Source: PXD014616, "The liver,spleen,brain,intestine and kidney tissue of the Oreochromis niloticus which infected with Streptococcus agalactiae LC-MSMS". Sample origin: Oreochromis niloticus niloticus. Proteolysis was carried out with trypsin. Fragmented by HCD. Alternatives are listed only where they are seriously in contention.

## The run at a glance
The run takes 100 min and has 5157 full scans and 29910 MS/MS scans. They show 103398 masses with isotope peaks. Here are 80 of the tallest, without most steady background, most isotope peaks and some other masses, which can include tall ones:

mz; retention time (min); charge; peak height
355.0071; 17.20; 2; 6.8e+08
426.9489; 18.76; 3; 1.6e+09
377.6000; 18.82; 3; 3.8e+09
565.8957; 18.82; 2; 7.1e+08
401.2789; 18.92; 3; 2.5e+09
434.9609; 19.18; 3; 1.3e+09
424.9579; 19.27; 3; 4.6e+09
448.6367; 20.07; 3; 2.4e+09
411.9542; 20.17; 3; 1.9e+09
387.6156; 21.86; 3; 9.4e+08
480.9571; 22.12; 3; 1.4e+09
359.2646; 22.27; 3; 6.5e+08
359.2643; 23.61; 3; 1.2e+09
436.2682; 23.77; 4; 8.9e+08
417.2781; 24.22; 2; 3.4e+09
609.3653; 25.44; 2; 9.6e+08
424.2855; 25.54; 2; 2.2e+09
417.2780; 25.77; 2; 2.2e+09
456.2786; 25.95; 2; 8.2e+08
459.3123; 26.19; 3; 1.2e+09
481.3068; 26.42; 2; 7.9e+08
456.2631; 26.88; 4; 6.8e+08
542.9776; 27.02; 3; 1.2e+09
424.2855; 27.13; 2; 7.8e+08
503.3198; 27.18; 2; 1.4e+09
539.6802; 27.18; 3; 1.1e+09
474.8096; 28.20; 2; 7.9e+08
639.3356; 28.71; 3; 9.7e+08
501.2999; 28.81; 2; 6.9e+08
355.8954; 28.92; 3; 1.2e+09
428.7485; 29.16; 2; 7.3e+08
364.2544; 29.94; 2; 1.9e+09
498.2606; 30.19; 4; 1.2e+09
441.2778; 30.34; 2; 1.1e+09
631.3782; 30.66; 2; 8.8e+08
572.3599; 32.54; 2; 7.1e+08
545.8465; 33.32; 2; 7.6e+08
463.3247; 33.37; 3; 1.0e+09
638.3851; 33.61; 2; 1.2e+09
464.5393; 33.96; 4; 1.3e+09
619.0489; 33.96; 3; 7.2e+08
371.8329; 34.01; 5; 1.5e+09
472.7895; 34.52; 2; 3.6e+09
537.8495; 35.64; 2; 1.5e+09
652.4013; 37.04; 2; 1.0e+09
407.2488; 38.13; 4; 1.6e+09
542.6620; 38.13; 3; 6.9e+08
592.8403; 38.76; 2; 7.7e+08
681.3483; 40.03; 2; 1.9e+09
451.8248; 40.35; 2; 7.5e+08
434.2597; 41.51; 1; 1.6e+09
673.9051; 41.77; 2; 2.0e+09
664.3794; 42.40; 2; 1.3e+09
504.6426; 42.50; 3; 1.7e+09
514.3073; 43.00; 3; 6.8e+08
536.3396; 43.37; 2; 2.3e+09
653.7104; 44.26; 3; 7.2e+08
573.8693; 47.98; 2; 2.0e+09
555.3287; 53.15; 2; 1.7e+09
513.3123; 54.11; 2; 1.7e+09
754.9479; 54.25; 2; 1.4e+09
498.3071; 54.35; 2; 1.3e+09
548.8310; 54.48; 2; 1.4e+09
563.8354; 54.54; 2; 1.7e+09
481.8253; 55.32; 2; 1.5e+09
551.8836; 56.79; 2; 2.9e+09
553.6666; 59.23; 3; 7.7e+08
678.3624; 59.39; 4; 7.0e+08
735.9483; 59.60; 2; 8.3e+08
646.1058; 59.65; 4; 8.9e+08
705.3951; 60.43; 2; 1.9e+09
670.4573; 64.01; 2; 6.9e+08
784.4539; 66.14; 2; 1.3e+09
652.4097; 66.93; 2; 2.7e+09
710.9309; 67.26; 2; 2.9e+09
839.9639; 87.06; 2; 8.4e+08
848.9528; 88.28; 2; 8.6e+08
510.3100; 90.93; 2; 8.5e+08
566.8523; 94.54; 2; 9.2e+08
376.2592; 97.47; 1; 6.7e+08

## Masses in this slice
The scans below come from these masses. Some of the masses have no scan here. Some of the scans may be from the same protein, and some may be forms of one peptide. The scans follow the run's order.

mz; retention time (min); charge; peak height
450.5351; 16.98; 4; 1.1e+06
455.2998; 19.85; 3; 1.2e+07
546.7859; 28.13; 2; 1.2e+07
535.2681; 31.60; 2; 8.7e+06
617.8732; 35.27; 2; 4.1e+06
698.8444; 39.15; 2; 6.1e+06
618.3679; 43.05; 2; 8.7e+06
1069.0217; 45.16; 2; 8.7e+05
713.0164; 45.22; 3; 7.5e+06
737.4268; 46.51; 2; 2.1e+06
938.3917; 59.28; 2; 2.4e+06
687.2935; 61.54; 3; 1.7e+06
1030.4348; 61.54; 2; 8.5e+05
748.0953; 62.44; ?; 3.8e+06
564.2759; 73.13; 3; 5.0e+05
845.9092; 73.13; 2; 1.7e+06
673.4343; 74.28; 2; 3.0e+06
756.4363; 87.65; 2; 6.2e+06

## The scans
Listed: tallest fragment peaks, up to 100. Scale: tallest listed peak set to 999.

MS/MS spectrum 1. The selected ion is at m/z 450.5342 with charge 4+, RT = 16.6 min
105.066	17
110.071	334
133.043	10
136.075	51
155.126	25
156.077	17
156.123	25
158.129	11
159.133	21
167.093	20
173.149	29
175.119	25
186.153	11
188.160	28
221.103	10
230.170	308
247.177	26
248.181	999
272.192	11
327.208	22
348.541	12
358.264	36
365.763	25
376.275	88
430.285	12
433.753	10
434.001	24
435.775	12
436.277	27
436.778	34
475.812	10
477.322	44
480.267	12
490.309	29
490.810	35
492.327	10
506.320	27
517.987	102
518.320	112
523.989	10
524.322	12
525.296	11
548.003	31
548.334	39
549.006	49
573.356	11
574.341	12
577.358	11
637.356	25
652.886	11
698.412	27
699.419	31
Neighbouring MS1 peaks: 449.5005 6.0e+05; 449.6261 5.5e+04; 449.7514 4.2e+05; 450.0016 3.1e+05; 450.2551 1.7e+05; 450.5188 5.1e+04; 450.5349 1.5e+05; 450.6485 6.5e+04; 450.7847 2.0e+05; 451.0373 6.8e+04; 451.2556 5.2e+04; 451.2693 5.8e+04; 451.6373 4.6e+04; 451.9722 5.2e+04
Peptide candidates: unidentified

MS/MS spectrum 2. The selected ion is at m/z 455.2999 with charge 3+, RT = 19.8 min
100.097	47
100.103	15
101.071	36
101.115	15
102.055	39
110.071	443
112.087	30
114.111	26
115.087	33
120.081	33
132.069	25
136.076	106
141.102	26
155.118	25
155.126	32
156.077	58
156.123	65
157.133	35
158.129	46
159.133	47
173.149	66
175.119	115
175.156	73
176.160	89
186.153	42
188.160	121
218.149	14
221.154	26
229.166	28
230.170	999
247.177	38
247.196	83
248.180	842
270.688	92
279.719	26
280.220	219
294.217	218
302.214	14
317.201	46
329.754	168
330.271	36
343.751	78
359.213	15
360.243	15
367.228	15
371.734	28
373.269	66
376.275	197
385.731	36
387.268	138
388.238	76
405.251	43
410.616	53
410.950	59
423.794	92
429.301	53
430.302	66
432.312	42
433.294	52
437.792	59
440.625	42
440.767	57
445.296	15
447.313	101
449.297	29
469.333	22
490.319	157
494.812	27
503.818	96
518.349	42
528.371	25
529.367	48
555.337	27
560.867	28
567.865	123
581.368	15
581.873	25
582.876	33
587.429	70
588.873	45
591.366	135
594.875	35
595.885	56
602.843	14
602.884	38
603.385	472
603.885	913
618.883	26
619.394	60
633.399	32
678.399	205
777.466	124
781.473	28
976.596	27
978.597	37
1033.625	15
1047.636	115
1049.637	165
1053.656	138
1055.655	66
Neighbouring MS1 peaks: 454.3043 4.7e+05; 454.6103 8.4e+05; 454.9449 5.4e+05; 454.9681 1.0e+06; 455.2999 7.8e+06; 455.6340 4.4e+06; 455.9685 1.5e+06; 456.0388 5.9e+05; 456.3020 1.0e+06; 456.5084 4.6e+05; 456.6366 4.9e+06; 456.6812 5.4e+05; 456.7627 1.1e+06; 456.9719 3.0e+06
Peptide candidates:
  [TMT6plex]-K[TMT6plex]VSTGGK[TMT6plex] (0.99)
From: Serine/threonine-protein phosphatase 2A 55 kDa regulatory subunit B (PPP2R2D, A0A669D9Y0)
Fragment assignments: 376.275 = y1 | 433.294 = y2 | 490.319 = y3 | 591.366 = y4 | 678.399 = y5 | 777.466 = y6 | 587.429 = b1 | 294.217 = b1++ | 343.751 = b2++ | 387.268 = b3++ | 437.792 = b4++ | 494.812 = b6++ | 449.297 = parent-H2O+++ | 230.170 = tag ion

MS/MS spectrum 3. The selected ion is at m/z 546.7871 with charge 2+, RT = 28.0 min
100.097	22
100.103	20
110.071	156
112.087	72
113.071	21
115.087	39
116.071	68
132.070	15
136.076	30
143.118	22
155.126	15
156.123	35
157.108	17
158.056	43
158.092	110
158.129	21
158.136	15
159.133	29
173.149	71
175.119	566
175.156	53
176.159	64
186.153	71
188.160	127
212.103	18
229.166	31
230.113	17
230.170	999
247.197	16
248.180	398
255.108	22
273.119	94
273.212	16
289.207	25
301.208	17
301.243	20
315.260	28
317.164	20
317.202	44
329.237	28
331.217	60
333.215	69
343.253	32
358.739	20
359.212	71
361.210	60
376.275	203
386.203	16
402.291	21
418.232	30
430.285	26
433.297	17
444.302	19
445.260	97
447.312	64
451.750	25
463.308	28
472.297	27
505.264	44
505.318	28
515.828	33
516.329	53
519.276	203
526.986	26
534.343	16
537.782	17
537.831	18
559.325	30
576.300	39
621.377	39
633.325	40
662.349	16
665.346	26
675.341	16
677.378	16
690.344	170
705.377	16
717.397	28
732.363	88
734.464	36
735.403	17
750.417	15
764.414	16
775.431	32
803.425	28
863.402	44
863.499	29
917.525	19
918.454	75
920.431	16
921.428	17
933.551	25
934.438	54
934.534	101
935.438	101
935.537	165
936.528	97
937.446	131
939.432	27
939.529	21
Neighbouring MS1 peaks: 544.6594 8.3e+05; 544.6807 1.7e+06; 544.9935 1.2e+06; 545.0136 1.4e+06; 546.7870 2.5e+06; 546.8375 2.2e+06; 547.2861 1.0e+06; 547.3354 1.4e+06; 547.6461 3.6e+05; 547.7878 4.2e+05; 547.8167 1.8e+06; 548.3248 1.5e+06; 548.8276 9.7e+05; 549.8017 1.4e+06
Peptide candidates:
  [TMT6plex]-MGSAGGLDR (0.98)
From: Heterogeneous nuclear ribonucleoprotein M (HNRNPM, I3J012)
Fragment assignments: 175.119 = y1 | 675.341 = y7 | 732.363 = y8 | 361.210 = b1 | 418.232 = b2 | 505.264 = b3 | 576.300 = b4 | 633.325 = b5 | 690.344 = b6 | 803.425 = b7 | 918.454 = b8 | 157.108 = y1-H2O | 158.092 = y1-NH3 | 273.119 = y2-NH3 | 386.203 = y3-NH3 | 333.215 = a1 | 662.349 = a6 | 775.431 = a7 | 537.782 = parent-H2O++ | 112.087 = Imm-R-NH3 | 230.170 = tag ion

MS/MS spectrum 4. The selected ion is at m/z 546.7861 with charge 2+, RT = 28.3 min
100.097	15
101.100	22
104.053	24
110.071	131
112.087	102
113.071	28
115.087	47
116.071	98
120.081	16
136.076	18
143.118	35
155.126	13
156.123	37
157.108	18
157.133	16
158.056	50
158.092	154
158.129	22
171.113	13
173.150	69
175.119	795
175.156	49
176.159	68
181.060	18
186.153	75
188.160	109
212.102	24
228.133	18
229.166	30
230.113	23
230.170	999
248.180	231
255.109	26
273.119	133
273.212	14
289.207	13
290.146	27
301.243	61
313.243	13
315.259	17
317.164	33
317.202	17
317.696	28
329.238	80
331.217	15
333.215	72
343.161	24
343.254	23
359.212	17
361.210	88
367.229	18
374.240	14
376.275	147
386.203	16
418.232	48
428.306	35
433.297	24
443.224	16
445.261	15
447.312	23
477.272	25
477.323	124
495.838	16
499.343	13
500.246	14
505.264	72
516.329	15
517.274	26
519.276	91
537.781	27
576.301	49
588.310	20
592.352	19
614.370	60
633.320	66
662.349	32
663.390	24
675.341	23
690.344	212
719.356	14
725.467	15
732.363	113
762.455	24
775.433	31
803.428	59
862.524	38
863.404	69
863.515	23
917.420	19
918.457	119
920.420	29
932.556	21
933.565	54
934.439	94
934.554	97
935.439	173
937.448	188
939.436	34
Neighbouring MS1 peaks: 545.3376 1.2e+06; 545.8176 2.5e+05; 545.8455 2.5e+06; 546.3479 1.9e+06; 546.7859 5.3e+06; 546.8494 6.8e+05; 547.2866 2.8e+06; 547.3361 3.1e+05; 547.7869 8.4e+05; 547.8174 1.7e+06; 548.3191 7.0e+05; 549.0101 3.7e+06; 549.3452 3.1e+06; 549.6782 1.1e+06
The same precursor as scan 3 and at about the same time. The peaks in common include scan 3's b4, b5, b6, b7, b8, y1, y7 and y8.
Peptide candidates:
  [TMT6plex]-MGSAGGLDR (0.99)
From: Heterogeneous nuclear ribonucleoprotein M (HNRNPM, I3J012)
Fragment assignments: 175.119 = y1 | 290.146 = y2 | 517.274 = y5 | 588.310 = y6 | 675.341 = y7 | 732.363 = y8 | 361.210 = b1 | 418.232 = b2 | 505.264 = b3 | 576.301 = b4 | 633.320 = b5 | 690.344 = b6 | 803.428 = b7 | 918.457 = b8 | 157.108 = y1-H2O | 158.092 = y1-NH3 | 273.119 = y2-NH3 | 386.203 = y3-NH3 | 443.224 = y4-NH3 | 500.246 = y5-NH3 | 333.215 = a1 | 477.272 = a3 | 662.349 = a6 | 775.433 = a7 | 537.781 = parent-H2O++ | 228.133 = int GGL | 343.161 = int GGLD | 104.053 = Imm-M | 112.087 = Imm-R-NH3 | 230.170 = tag ion

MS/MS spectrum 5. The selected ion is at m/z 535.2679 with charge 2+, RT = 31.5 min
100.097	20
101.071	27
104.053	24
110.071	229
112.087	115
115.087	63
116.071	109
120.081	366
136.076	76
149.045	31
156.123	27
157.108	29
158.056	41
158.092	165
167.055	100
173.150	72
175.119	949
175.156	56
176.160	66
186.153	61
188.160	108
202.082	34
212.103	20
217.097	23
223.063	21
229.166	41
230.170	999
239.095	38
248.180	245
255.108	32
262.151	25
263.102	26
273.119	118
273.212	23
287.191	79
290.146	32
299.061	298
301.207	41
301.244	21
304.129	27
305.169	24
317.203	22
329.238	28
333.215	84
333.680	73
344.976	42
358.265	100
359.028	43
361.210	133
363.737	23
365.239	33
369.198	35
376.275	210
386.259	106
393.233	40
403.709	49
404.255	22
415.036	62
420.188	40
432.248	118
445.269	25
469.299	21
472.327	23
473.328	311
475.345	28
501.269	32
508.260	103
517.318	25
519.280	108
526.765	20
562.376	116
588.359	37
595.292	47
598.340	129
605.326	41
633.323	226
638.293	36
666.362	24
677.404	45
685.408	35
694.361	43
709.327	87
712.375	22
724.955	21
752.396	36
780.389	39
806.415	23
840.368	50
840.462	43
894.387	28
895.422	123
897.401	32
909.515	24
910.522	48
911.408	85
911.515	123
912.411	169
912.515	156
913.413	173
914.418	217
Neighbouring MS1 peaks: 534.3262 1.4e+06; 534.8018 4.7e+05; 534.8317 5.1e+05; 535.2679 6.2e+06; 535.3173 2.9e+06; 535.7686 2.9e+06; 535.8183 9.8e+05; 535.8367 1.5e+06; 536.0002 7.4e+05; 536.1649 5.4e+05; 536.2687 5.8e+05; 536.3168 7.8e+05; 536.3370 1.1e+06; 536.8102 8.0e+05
Peptide candidates:
  [TMT6plex]-MASNFDR (0.99)
From: Heterogeneous nuclear ribonucleoprotein M (HNRNPM, I3J012)
Fragment assignments: 175.119 = y1 | 290.146 = y2 | 638.293 = y5 | 709.327 = y6 | 361.210 = b1 | 432.248 = b2 | 519.280 = b3 | 633.323 = b4 | 780.389 = b5 | 895.422 = b6 | 157.108 = y1-H2O | 158.092 = y1-NH3 | 273.119 = y2-NH3 | 420.188 = y3-NH3 | 501.269 = b3-H2O | 333.215 = a1 | 404.255 = a2 | 605.326 = a4 | 752.396 = a5 | 104.053 = Imm-M | 112.087 = Imm-R-NH3 | 120.081 = Imm-F | 230.170 = tag ion

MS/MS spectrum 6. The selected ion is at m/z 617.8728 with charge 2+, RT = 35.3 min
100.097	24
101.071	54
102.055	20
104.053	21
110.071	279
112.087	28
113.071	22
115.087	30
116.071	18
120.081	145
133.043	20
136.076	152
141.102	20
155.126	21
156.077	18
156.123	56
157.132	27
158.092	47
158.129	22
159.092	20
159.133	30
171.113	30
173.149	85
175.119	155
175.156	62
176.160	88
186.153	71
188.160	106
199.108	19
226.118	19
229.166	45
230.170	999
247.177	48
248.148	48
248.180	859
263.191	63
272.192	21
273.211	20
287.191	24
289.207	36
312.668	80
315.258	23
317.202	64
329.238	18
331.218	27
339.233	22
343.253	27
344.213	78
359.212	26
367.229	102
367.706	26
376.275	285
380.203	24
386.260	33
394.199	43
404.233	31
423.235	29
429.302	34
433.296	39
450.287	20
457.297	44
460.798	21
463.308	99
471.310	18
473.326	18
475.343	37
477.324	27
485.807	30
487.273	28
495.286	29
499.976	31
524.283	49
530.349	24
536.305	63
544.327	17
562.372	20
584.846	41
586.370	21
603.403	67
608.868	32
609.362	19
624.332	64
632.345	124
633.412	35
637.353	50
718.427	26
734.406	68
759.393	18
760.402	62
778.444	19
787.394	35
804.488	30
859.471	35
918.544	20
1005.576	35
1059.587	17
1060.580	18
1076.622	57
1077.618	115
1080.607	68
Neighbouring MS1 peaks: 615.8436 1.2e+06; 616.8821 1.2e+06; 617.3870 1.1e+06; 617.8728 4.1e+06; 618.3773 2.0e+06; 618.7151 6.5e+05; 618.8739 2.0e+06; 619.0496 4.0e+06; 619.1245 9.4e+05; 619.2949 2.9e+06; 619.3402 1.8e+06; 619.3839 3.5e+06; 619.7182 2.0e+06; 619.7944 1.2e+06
Peptide candidates:
  [TMT6plex]-SSLDQVK[TMT6plex] (0.80)
From: Zinc finger, matrin-type 2 (ZMAT2, I3KN32), if the peptide is right
Fragment assignments: 376.275 = y1 | 475.343 = y2 | 603.403 = y3 | 718.427 = y4 | 918.544 = y6 | 317.202 = b1 | 404.233 = b2 | 632.345 = b4 | 760.402 = b5 | 859.471 = b6 | 586.370 = y3-NH3 | 289.207 = a1 | 608.868 = parent-H2O++ | 609.362 = parent-NH3++ | 101.071 = Imm-Q | 230.170 = tag ion

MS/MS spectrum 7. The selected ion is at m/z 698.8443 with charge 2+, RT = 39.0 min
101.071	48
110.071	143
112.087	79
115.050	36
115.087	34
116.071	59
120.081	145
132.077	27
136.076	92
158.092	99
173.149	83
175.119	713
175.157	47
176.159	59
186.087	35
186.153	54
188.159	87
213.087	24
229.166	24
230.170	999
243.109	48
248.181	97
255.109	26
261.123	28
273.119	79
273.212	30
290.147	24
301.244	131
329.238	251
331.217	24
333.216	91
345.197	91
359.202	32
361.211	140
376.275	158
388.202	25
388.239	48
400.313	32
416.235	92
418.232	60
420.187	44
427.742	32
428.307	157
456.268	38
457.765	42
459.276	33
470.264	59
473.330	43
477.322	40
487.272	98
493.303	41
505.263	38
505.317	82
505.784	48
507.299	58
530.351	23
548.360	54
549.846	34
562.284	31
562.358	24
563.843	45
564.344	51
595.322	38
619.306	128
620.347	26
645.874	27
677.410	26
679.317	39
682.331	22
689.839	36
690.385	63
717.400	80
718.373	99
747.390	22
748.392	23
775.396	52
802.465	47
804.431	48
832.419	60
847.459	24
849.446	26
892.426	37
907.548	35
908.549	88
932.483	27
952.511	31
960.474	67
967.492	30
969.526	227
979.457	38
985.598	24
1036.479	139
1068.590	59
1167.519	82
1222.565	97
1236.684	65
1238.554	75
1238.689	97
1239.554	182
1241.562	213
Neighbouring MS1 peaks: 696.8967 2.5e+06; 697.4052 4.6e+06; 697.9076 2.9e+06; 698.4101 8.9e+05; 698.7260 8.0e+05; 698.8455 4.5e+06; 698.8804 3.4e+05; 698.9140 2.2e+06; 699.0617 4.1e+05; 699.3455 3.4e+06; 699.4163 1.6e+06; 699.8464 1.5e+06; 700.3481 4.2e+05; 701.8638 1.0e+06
Peptide candidates:
  [TMT6plex]-MGSGGVGGQFDR (0.99)
From: Heterogeneous nuclear ribonucleoprotein M (HNRNPM, I3J012)
Fragment assignments: 175.119 = y1 | 290.147 = y2 | 679.317 = y6 | 892.426 = y9 | 979.457 = y10 | 1036.479 = y11 | 361.211 = b1 | 418.232 = b2 | 505.263 = b3 | 562.284 = b4 | 619.306 = b5 | 718.373 = b6 | 775.396 = b7 | 832.419 = b8 | 960.474 = b9 | 1222.565 = b11 | 158.092 = y1-NH3 | 273.119 = y2-NH3 | 420.187 = y3-NH3 | 333.216 = a1 | 932.483 = a9 | 689.839 = parent-H2O++ | 243.109 = int GGQ | 101.071 = Imm-Q | 112.087 = Imm-R-NH3 | 120.081 = Imm-F | 230.170 = tag ion
Likely interfering peptide: [TMT6plex]-DAAPYVATK[TMT6plex], charge 2, m/z 697.41; its peaks: 376.275 = y1 | 416.235 = b2 | 477.322 = y2 | 487.272 = b3 | 548.360 = y3 | 747.390 = b5 | 907.548 = y6

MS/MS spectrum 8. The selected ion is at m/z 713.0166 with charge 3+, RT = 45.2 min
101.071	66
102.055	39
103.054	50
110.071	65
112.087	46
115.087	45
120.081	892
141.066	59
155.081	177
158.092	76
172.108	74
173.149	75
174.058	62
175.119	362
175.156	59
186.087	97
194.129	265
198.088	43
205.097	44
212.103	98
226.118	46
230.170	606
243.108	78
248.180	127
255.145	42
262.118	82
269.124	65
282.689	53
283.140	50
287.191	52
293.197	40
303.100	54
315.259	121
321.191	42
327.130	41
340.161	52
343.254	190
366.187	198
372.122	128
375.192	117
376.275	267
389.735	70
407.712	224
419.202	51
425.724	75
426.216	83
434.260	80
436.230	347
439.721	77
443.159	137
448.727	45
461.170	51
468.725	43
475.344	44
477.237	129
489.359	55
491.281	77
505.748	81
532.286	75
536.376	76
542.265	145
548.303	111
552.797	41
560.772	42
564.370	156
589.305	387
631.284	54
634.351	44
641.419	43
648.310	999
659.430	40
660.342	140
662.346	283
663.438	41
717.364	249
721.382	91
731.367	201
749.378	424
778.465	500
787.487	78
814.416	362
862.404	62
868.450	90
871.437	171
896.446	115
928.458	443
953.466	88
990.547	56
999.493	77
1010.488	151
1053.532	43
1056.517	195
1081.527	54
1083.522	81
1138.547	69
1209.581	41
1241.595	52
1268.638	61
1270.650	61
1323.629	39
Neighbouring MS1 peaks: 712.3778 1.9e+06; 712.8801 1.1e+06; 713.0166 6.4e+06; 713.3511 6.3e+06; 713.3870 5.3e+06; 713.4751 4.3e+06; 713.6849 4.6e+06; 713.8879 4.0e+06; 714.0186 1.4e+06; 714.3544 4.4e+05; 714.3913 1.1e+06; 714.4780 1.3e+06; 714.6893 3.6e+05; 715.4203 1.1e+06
Peptide candidates:
  [TMT6plex]-GFGGNSFGGAGAGGPGAGGSNVR (0.99)
From: Heterogeneous nuclear ribonucleoprotein M (HNRNPM, I3J012)
Fragment assignments: 175.119 = y1 | 532.286 = y5 | 589.305 = y6 | 660.342 = y7 | 717.364 = y8 | 814.416 = y9 | 407.712 = y9++ | 871.437 = y10 | 928.458 = y11 | 999.493 = y12 | 1056.517 = y13 | 1241.595 = y16 | 287.191 = b1 | 434.260 = b2 | 491.281 = b3 | 548.303 = b4 | 662.346 = b5 | 749.378 = b6 | 896.446 = b7 | 953.466 = b8 | 1010.488 = b9 | 1081.527 = b10 | 1138.547 = b11 | 1209.581 = b12 | 1323.629 = b14 | 158.092 = y1-NH3 | 731.367 = b6-H2O | 634.351 = a5 | 721.382 = a6 | 868.450 = a7 | 1053.532 = a10 | 155.081 = int GP | 186.087 = int GGA | 205.097 = int FG | 212.103 = int GGP | 226.118 = int PGA | 243.108 = int GGAG | 262.118 = int FGG | 269.124 = int GGPG | 283.140 = int AGGP | 340.161 = int PGAGG | 112.087 = Imm-R-NH3 | 120.081 = Imm-F | 230.170 = tag ion

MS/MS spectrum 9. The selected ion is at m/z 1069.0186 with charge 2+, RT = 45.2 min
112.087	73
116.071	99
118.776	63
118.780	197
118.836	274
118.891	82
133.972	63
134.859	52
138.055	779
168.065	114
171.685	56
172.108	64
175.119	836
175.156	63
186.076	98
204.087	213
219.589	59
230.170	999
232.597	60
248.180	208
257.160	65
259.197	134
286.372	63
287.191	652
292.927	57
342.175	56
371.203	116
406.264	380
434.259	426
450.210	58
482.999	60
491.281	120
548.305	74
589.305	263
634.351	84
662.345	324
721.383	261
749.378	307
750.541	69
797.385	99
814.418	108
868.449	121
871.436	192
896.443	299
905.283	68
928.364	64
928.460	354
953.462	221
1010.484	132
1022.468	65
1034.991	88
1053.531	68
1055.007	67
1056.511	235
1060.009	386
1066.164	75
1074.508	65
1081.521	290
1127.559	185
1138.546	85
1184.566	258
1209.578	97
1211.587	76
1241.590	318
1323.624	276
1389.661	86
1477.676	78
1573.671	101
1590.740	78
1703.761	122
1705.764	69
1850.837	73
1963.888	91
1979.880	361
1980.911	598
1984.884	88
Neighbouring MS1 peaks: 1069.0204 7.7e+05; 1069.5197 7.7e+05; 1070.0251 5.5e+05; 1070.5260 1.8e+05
Same neutral mass as scan 8, at another charge and at about the same time. Shared peaks include that scan's b14, y1, y6, y9, y10, y11, y13 and y16.
Peptide candidates:
  [TMT6plex]-GFGGNSFGGAGAGGPGAGGSNVR (0.99)
From: Heterogeneous nuclear ribonucleoprotein M (HNRNPM, I3J012)
Fragment assignments: 175.119 = y1 | 589.305 = y6 | 814.418 = y9 | 871.436 = y10 | 928.460 = y11 | 1056.511 = y13 | 1127.559 = y14 | 1184.566 = y15 | 1241.590 = y16 | 1703.761 = y21 | 1850.837 = y22 | 287.191 = b1 | 434.259 = b2 | 491.281 = b3 | 548.305 = b4 | 662.345 = b5 | 749.378 = b6 | 896.443 = b7 | 953.462 = b8 | 1010.484 = b9 | 1081.521 = b10 | 1138.546 = b11 | 1209.578 = b12 | 1323.624 = b14 | 1477.676 = b16 | 257.160 = y2-NH3 | 371.203 = y3-NH3 | 797.385 = y9-NH3 | 259.197 = a1 | 406.264 = a2 | 634.351 = a5 | 721.383 = a6 | 868.449 = a7 | 1053.531 = a10 | 1060.009 = parent-H2O++ | 112.087 = Imm-R-NH3 | 230.170 = tag ion

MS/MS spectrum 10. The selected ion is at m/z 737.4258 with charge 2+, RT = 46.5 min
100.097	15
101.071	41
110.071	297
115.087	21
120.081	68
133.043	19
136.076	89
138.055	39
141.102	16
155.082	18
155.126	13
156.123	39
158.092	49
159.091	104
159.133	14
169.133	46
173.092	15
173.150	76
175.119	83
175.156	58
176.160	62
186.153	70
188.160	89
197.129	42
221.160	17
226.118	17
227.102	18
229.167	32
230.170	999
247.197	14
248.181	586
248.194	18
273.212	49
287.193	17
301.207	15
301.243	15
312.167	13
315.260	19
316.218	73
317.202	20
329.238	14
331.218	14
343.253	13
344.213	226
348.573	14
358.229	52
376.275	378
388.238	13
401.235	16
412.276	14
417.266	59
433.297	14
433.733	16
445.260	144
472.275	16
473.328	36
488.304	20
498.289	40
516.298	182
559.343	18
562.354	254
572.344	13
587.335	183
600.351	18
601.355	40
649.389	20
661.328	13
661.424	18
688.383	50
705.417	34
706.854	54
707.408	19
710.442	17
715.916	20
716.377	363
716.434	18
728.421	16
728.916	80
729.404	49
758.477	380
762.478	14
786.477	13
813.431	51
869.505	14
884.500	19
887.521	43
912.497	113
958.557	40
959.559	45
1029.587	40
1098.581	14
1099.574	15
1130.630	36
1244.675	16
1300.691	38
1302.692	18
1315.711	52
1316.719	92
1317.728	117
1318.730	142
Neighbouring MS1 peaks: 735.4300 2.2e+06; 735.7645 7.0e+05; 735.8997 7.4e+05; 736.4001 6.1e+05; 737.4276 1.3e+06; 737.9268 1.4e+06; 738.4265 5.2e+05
Peptide candidates:
  [TMT6plex]-NTAAEPVWK[TMT6plex] (0.99)
From: Sec1 family domain-containing protein 1 (SCFD1, I3J0D3)
Fragment assignments: 376.275 = y1 | 562.354 = y2 | 661.424 = y3 | 758.477 = y4 | 887.521 = y5 | 958.557 = y6 | 1029.587 = y7 | 1130.630 = y8 | 344.213 = b1 | 445.260 = b2 | 516.298 = b3 | 587.335 = b4 | 716.377 = b5 | 813.431 = b6 | 912.497 = b7 | 1098.581 = b8 | 869.505 = y5-H2O | 498.289 = b3-H2O | 316.218 = a1 | 417.266 = a2 | 488.304 = a3 | 559.343 = a4 | 688.383 = a5 | 884.500 = a7 | 728.421 = parent-H2O++ | 728.916 = parent-NH3++ | 159.091 = Imm-W | 230.170 = tag ion | 959.559 = y6 iso1

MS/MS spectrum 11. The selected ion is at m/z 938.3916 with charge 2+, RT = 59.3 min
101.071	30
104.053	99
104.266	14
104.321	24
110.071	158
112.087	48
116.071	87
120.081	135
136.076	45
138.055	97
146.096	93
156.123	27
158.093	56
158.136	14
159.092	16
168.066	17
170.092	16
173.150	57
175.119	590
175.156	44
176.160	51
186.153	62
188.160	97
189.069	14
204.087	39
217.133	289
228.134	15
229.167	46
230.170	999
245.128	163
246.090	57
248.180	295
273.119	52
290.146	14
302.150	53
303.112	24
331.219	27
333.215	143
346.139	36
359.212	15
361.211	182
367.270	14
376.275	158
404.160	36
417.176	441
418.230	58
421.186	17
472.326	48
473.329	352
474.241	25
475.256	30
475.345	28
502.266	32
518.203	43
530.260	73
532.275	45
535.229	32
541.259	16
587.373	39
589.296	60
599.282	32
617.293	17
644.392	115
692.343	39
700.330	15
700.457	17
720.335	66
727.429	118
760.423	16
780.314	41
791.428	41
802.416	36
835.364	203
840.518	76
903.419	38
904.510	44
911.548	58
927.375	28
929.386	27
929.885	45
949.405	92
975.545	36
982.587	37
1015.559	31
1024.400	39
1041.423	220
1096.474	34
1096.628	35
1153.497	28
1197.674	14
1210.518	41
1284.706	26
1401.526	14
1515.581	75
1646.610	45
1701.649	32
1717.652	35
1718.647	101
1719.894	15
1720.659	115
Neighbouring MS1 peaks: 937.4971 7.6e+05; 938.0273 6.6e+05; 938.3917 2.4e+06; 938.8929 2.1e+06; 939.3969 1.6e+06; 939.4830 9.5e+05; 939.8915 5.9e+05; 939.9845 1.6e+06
Peptide candidates:
  [TMT6plex]-MGGGGMDNFGGMNMDR (0.99)
From: Heterogeneous nuclear ribonucleoprotein M (HNRNPM, I3J012)
Fragment assignments: 175.119 = y1 | 290.146 = y2 | 421.186 = y3 | 535.229 = y4 | 780.314 = y7 | 927.375 = y8 | 1041.423 = y9 | 1401.526 = y13 | 1515.581 = y15 | 361.211 = b1 | 418.230 = b2 | 475.256 = b3 | 532.275 = b4 | 589.296 = b5 | 720.335 = b6 | 835.364 = b7 | 949.405 = b8 | 1096.474 = b9 | 1153.497 = b10 | 1210.518 = b11 | 158.093 = y1-NH3 | 273.119 = y2-NH3 | 404.160 = y3-NH3 | 518.203 = y4-NH3 | 1024.400 = y9-NH3 | 333.215 = a1 | 692.343 = a6 | 929.386 = parent-H2O++ | 929.885 = parent-NH3++ | 246.090 = int GGM | 303.112 = int GMN | 104.053 = Imm-M | 112.087 = Imm-R-NH3 | 120.081 = Imm-F | 230.170 = tag ion

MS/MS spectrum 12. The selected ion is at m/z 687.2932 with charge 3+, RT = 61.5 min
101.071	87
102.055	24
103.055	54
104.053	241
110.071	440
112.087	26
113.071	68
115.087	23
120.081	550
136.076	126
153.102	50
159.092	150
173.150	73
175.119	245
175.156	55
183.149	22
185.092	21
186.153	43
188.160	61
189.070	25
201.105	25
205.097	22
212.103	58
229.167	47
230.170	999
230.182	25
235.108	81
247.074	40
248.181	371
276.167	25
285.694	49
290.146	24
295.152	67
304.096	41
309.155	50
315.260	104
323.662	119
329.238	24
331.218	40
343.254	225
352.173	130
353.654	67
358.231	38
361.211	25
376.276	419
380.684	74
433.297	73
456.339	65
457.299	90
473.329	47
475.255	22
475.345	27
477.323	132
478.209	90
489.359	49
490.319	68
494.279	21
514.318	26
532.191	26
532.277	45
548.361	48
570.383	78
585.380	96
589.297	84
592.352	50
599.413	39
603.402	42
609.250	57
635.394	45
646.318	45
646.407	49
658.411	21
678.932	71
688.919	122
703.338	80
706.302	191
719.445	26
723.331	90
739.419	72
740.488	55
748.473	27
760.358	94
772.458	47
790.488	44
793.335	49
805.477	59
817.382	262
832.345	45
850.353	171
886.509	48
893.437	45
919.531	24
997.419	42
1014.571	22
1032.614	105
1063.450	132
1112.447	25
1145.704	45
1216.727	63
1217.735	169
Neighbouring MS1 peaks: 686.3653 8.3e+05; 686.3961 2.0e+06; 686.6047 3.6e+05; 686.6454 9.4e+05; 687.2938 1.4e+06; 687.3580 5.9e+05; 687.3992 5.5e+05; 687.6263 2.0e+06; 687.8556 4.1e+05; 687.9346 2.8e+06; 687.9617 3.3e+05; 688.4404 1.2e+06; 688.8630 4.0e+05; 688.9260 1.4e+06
Peptide candidates:
  [TMT6plex]-MGGGGGGGGMDFGSPMGMDR (0.99)
From: Heterogeneous nuclear ribonucleoprotein M (HNRNPM, I3J012)
Fragment assignments: 175.119 = y1 | 290.146 = y2 | 478.209 = y4 | 609.250 = y5 | 706.302 = y6 | 353.654 = y6++ | 793.335 = y7 | 850.353 = y8 | 997.419 = y9 | 1112.447 = y10 | 361.211 = b1 | 475.255 = b3 | 532.277 = b4 | 589.297 = b5 | 646.318 = b6 | 703.338 = b7 | 760.358 = b8 | 817.382 = b9 | 1063.450 = b11 | 832.345 = y8-H2O | 304.096 = int GMD | 532.191 = int PMGMD | 104.053 = Imm-M | 112.087 = Imm-R-NH3 | 120.081 = Imm-F | 230.170 = tag ion
Likely interfering peptide: [TMT6plex]-LLEATELK[TMT6plex], charge 2, m/z 687.94; its peaks: 376.276 = y1 | 456.339 = b2 | 489.359 = y2 | 585.380 = b3 | 719.445 = y4 | 790.488 = y5 | 886.509 = b6 | 919.531 = y6 | 1032.614 = y7

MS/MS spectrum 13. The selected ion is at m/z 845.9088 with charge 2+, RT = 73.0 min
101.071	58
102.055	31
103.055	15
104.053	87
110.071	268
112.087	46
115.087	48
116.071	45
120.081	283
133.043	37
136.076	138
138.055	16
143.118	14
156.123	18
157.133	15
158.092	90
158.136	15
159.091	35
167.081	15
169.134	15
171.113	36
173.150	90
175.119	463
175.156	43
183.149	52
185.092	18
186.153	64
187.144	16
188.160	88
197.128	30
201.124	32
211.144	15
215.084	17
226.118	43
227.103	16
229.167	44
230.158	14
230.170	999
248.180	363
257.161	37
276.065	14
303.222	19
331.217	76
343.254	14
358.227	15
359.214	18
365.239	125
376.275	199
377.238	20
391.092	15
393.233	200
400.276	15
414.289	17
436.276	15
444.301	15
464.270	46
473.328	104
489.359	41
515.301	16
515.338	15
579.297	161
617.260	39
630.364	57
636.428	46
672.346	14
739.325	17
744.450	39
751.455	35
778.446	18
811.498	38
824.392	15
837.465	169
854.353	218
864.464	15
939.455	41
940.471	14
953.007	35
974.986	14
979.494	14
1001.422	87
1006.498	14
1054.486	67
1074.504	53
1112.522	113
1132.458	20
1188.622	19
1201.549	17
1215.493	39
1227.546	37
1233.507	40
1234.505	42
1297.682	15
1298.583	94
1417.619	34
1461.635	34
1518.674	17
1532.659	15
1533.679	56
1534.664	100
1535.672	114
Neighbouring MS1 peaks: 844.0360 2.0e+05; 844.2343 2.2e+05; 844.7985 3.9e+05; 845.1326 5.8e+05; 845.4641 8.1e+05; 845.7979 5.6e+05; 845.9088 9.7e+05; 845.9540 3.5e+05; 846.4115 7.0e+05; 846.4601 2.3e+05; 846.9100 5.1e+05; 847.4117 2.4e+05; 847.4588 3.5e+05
Peptide candidates:
  [TMT6plex]-YADC[Carbamidomethyl]DFMTLAVR (0.99)
From: CD59 glycoprotein (LOC100703096, A0A669DI02)
Fragment assignments: 175.119 = y1 | 837.465 = y7 | 1112.522 = y9 | 1227.546 = y10 | 1298.583 = y11 | 393.233 = b1 | 464.270 = b2 | 579.297 = b3 | 739.325 = b4 | 854.353 = b5 | 1001.422 = b6 | 1132.458 = b7 | 1233.507 = b8 | 1417.619 = b10 | 158.092 = y1-NH3 | 257.161 = y2-NH3 | 1215.493 = b8-H2O | 365.239 = a1 | 436.276 = a2 | 391.092 = int DC[Carbamidomethyl]D | 104.053 = Imm-M | 112.087 = Imm-R-NH3 | 120.081 = Imm-F | 133.043 = Imm-C(cam) | 136.076 = Imm-Y | 230.170 = tag ion | 1234.505 = b8 iso1

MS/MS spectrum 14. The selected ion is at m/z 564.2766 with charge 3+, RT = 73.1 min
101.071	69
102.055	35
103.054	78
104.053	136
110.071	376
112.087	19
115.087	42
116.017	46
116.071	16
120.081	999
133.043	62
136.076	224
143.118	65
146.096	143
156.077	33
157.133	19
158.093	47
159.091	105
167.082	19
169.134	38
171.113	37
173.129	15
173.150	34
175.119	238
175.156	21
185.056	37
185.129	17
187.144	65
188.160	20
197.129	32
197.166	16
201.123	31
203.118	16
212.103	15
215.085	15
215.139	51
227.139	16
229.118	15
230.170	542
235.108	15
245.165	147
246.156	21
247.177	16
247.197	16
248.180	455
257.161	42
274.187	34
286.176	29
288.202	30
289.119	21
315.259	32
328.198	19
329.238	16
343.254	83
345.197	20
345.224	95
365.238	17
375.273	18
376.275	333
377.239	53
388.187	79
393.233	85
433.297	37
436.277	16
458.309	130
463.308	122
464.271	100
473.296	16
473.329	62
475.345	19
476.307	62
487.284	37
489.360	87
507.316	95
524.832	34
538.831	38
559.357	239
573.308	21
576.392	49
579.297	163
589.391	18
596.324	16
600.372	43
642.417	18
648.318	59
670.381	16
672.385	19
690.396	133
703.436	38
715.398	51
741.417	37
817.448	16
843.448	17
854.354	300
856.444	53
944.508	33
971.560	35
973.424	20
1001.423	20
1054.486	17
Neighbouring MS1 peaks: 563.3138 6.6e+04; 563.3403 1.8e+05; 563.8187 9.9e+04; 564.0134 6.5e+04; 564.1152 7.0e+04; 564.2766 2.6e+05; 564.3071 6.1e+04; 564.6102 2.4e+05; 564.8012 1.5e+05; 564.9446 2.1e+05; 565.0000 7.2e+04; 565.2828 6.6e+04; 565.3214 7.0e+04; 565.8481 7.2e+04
Same neutral mass as scan 13, at another charge and at about the same time. Shared peaks include scan 13's b1, b2, b3, b5, b6 and y1.
Peptide candidates:
  [TMT6plex]-YADC[Carbamidomethyl]DFMTLAVR (0.99)
From: CD59 glycoprotein (LOC100703096, A0A669DI02)
Fragment assignments: 175.119 = y1 | 274.187 = y2 | 345.224 = y3 | 458.309 = y4 | 559.357 = y5 | 690.396 = y6 | 393.233 = b1 | 464.271 = b2 | 579.297 = b3 | 854.354 = b5 | 1001.423 = b6 | 158.093 = y1-NH3 | 257.161 = y2-NH3 | 328.198 = y3-NH3 | 672.385 = y6-H2O | 365.238 = a1 | 436.277 = a2 | 973.424 = a6 | 286.176 = int TLA | 104.053 = Imm-M | 112.087 = Imm-R-NH3 | 120.081 = Imm-F | 133.043 = Imm-C(cam) | 136.076 = Imm-Y | 230.170 = tag ion

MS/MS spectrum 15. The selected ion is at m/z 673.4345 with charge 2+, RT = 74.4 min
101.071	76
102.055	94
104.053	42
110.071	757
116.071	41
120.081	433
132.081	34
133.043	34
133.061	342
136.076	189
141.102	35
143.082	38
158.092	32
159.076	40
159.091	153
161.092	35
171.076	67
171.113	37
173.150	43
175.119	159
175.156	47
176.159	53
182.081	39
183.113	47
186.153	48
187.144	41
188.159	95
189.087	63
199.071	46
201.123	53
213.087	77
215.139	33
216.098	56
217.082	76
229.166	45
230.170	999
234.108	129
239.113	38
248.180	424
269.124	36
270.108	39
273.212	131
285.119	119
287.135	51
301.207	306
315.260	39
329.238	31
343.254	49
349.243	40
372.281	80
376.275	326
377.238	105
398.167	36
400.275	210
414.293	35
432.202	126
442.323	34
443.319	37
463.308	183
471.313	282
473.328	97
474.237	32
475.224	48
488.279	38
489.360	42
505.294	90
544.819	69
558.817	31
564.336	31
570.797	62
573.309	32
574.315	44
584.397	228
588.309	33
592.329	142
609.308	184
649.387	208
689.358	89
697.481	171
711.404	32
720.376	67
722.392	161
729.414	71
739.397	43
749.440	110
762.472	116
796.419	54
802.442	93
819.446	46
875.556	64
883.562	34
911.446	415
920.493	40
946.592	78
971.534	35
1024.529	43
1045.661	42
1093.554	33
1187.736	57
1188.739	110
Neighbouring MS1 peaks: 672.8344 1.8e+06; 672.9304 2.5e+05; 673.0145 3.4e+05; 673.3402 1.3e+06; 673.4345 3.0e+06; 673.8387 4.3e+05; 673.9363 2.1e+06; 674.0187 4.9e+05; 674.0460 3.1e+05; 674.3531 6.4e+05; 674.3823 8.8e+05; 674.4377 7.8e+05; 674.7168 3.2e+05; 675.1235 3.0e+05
Peptide candidates:
  [TMT6plex]-AVALLWSK[TMT6plex] (0.99)
From: Succinate dehydrogenase [ubiquinone] cytochrome b small subunit (A0A669EGL1)
Fragment assignments: 376.275 = y1 | 463.308 = y2 | 649.387 = y3 | 762.472 = y4 | 875.556 = y5 | 946.592 = y6 | 1045.661 = y7 | 301.207 = b1 | 400.275 = b2 | 471.313 = b3 | 584.397 = b4 | 697.481 = b5 | 883.562 = b6 | 273.212 = a1 | 372.281 = a2 | 443.319 = a3 | 159.091 = Imm-W | 230.170 = tag ion
Likely interfering peptide: [TMT6plex]-VDEFVTHTLPFEK[TMT6plex], charge 3, m/z 674.04; its peaks: 573.309 = b3 | 720.376 = b4 | 749.440 = y4 | 819.446 = b5 | 920.493 = b6

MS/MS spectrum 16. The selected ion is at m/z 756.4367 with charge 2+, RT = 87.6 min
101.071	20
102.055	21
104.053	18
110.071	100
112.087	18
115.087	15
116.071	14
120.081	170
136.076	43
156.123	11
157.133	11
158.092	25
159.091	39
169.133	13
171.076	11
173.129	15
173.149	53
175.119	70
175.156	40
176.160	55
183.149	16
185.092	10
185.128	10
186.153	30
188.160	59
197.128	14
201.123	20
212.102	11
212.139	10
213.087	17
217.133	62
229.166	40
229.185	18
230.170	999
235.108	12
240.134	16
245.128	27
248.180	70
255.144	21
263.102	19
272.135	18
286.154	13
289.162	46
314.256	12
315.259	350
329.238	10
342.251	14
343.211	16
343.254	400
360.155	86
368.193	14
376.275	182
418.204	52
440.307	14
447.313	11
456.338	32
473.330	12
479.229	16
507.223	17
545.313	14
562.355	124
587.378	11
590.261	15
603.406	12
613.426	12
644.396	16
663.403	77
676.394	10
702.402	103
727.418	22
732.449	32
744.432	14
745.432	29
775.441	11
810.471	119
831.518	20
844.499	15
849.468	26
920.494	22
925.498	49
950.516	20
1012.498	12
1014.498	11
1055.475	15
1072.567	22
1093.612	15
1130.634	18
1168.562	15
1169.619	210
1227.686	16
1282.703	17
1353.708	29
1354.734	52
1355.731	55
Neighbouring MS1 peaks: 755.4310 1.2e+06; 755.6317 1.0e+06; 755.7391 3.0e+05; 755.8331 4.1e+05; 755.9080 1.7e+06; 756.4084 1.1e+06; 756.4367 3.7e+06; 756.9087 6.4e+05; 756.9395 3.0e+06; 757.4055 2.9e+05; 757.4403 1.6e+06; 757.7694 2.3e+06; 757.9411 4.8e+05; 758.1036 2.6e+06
Peptide candidates:
  [TMT6plex]-LPFDFTWK[TMT6plex] (0.99)
From: Heterogeneous nuclear ribonucleoprotein M (HNRNPM, I3J012)
Fragment assignments: 376.275 = y1 | 562.355 = y2 | 663.403 = y3 | 810.471 = y4 | 925.498 = y5 | 1072.567 = y6 | 1169.619 = y7 | 343.254 = b1 | 440.307 = b2 | 587.378 = b3 | 702.402 = b4 | 849.468 = b5 | 950.516 = b6 | 315.259 = a1 | 360.155 = int PFD | 507.223 = int PFDF | 120.081 = Imm-F | 159.091 = Imm-W | 230.170 = tag ion

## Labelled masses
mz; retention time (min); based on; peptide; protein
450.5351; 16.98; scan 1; unknown; -
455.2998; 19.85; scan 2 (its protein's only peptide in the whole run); [TMT6plex]-K[TMT6plex]VSTGGK[TMT6plex]; PPP2R2D (rests on one peptide)
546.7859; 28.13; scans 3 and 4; [TMT6plex]-MGSAGGLDR; HNRNPM
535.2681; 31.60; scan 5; [TMT6plex]-MASNFDR; HNRNPM
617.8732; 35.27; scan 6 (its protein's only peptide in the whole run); [TMT6plex]-SSLDQVK[TMT6plex] (uncertain); ZMAT2, if the peptide is right (rests on one peptide)
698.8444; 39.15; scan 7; [TMT6plex]-MGSGGVGGQFDR; HNRNPM
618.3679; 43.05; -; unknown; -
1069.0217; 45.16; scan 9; [TMT6plex]-GFGGNSFGGAGAGGPGAGGSNVR; HNRNPM
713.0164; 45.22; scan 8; [TMT6plex]-GFGGNSFGGAGAGGPGAGGSNVR; HNRNPM
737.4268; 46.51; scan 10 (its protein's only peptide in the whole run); [TMT6plex]-NTAAEPVWK[TMT6plex]; SCFD1 (rests on one peptide)
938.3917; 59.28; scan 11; [TMT6plex]-MGGGGMDNFGGMNMDR; HNRNPM
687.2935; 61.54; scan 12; [TMT6plex]-MGGGGGGGGMDFGSPMGMDR; HNRNPM
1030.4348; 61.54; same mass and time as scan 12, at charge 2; [TMT6plex]-MGGGGGGGGMDFGSPMGMDR; HNRNPM
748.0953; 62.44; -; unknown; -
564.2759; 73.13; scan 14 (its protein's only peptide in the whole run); [TMT6plex]-YADC[Carbamidomethyl]DFMTLAVR; CD59 glycoprotein (A0A669DI02) (rests on one peptide)
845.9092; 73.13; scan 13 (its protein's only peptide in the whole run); [TMT6plex]-YADC[Carbamidomethyl]DFMTLAVR; CD59 glycoprotein (A0A669DI02) (rests on one peptide)
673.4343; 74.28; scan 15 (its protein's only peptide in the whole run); [TMT6plex]-AVALLWSK[TMT6plex]; Succinate dehydrogenase [ubiquinone] cytochrome b small subunit (A0A669EGL1) (rests on one peptide)
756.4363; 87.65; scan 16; [TMT6plex]-LPFDFTWK[TMT6plex]; HNRNPM

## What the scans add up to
- Scans 3, 4, 5, 7, 8, 9, 11, 12 and 16: 7 peptides of Heterogeneous nuclear ribonucleoprotein M (HNRNPM, I3J012). These scans cover residues 347-362, 500-519, 528-543, 559-570, 577-599 and 609-616 of its 679 residues.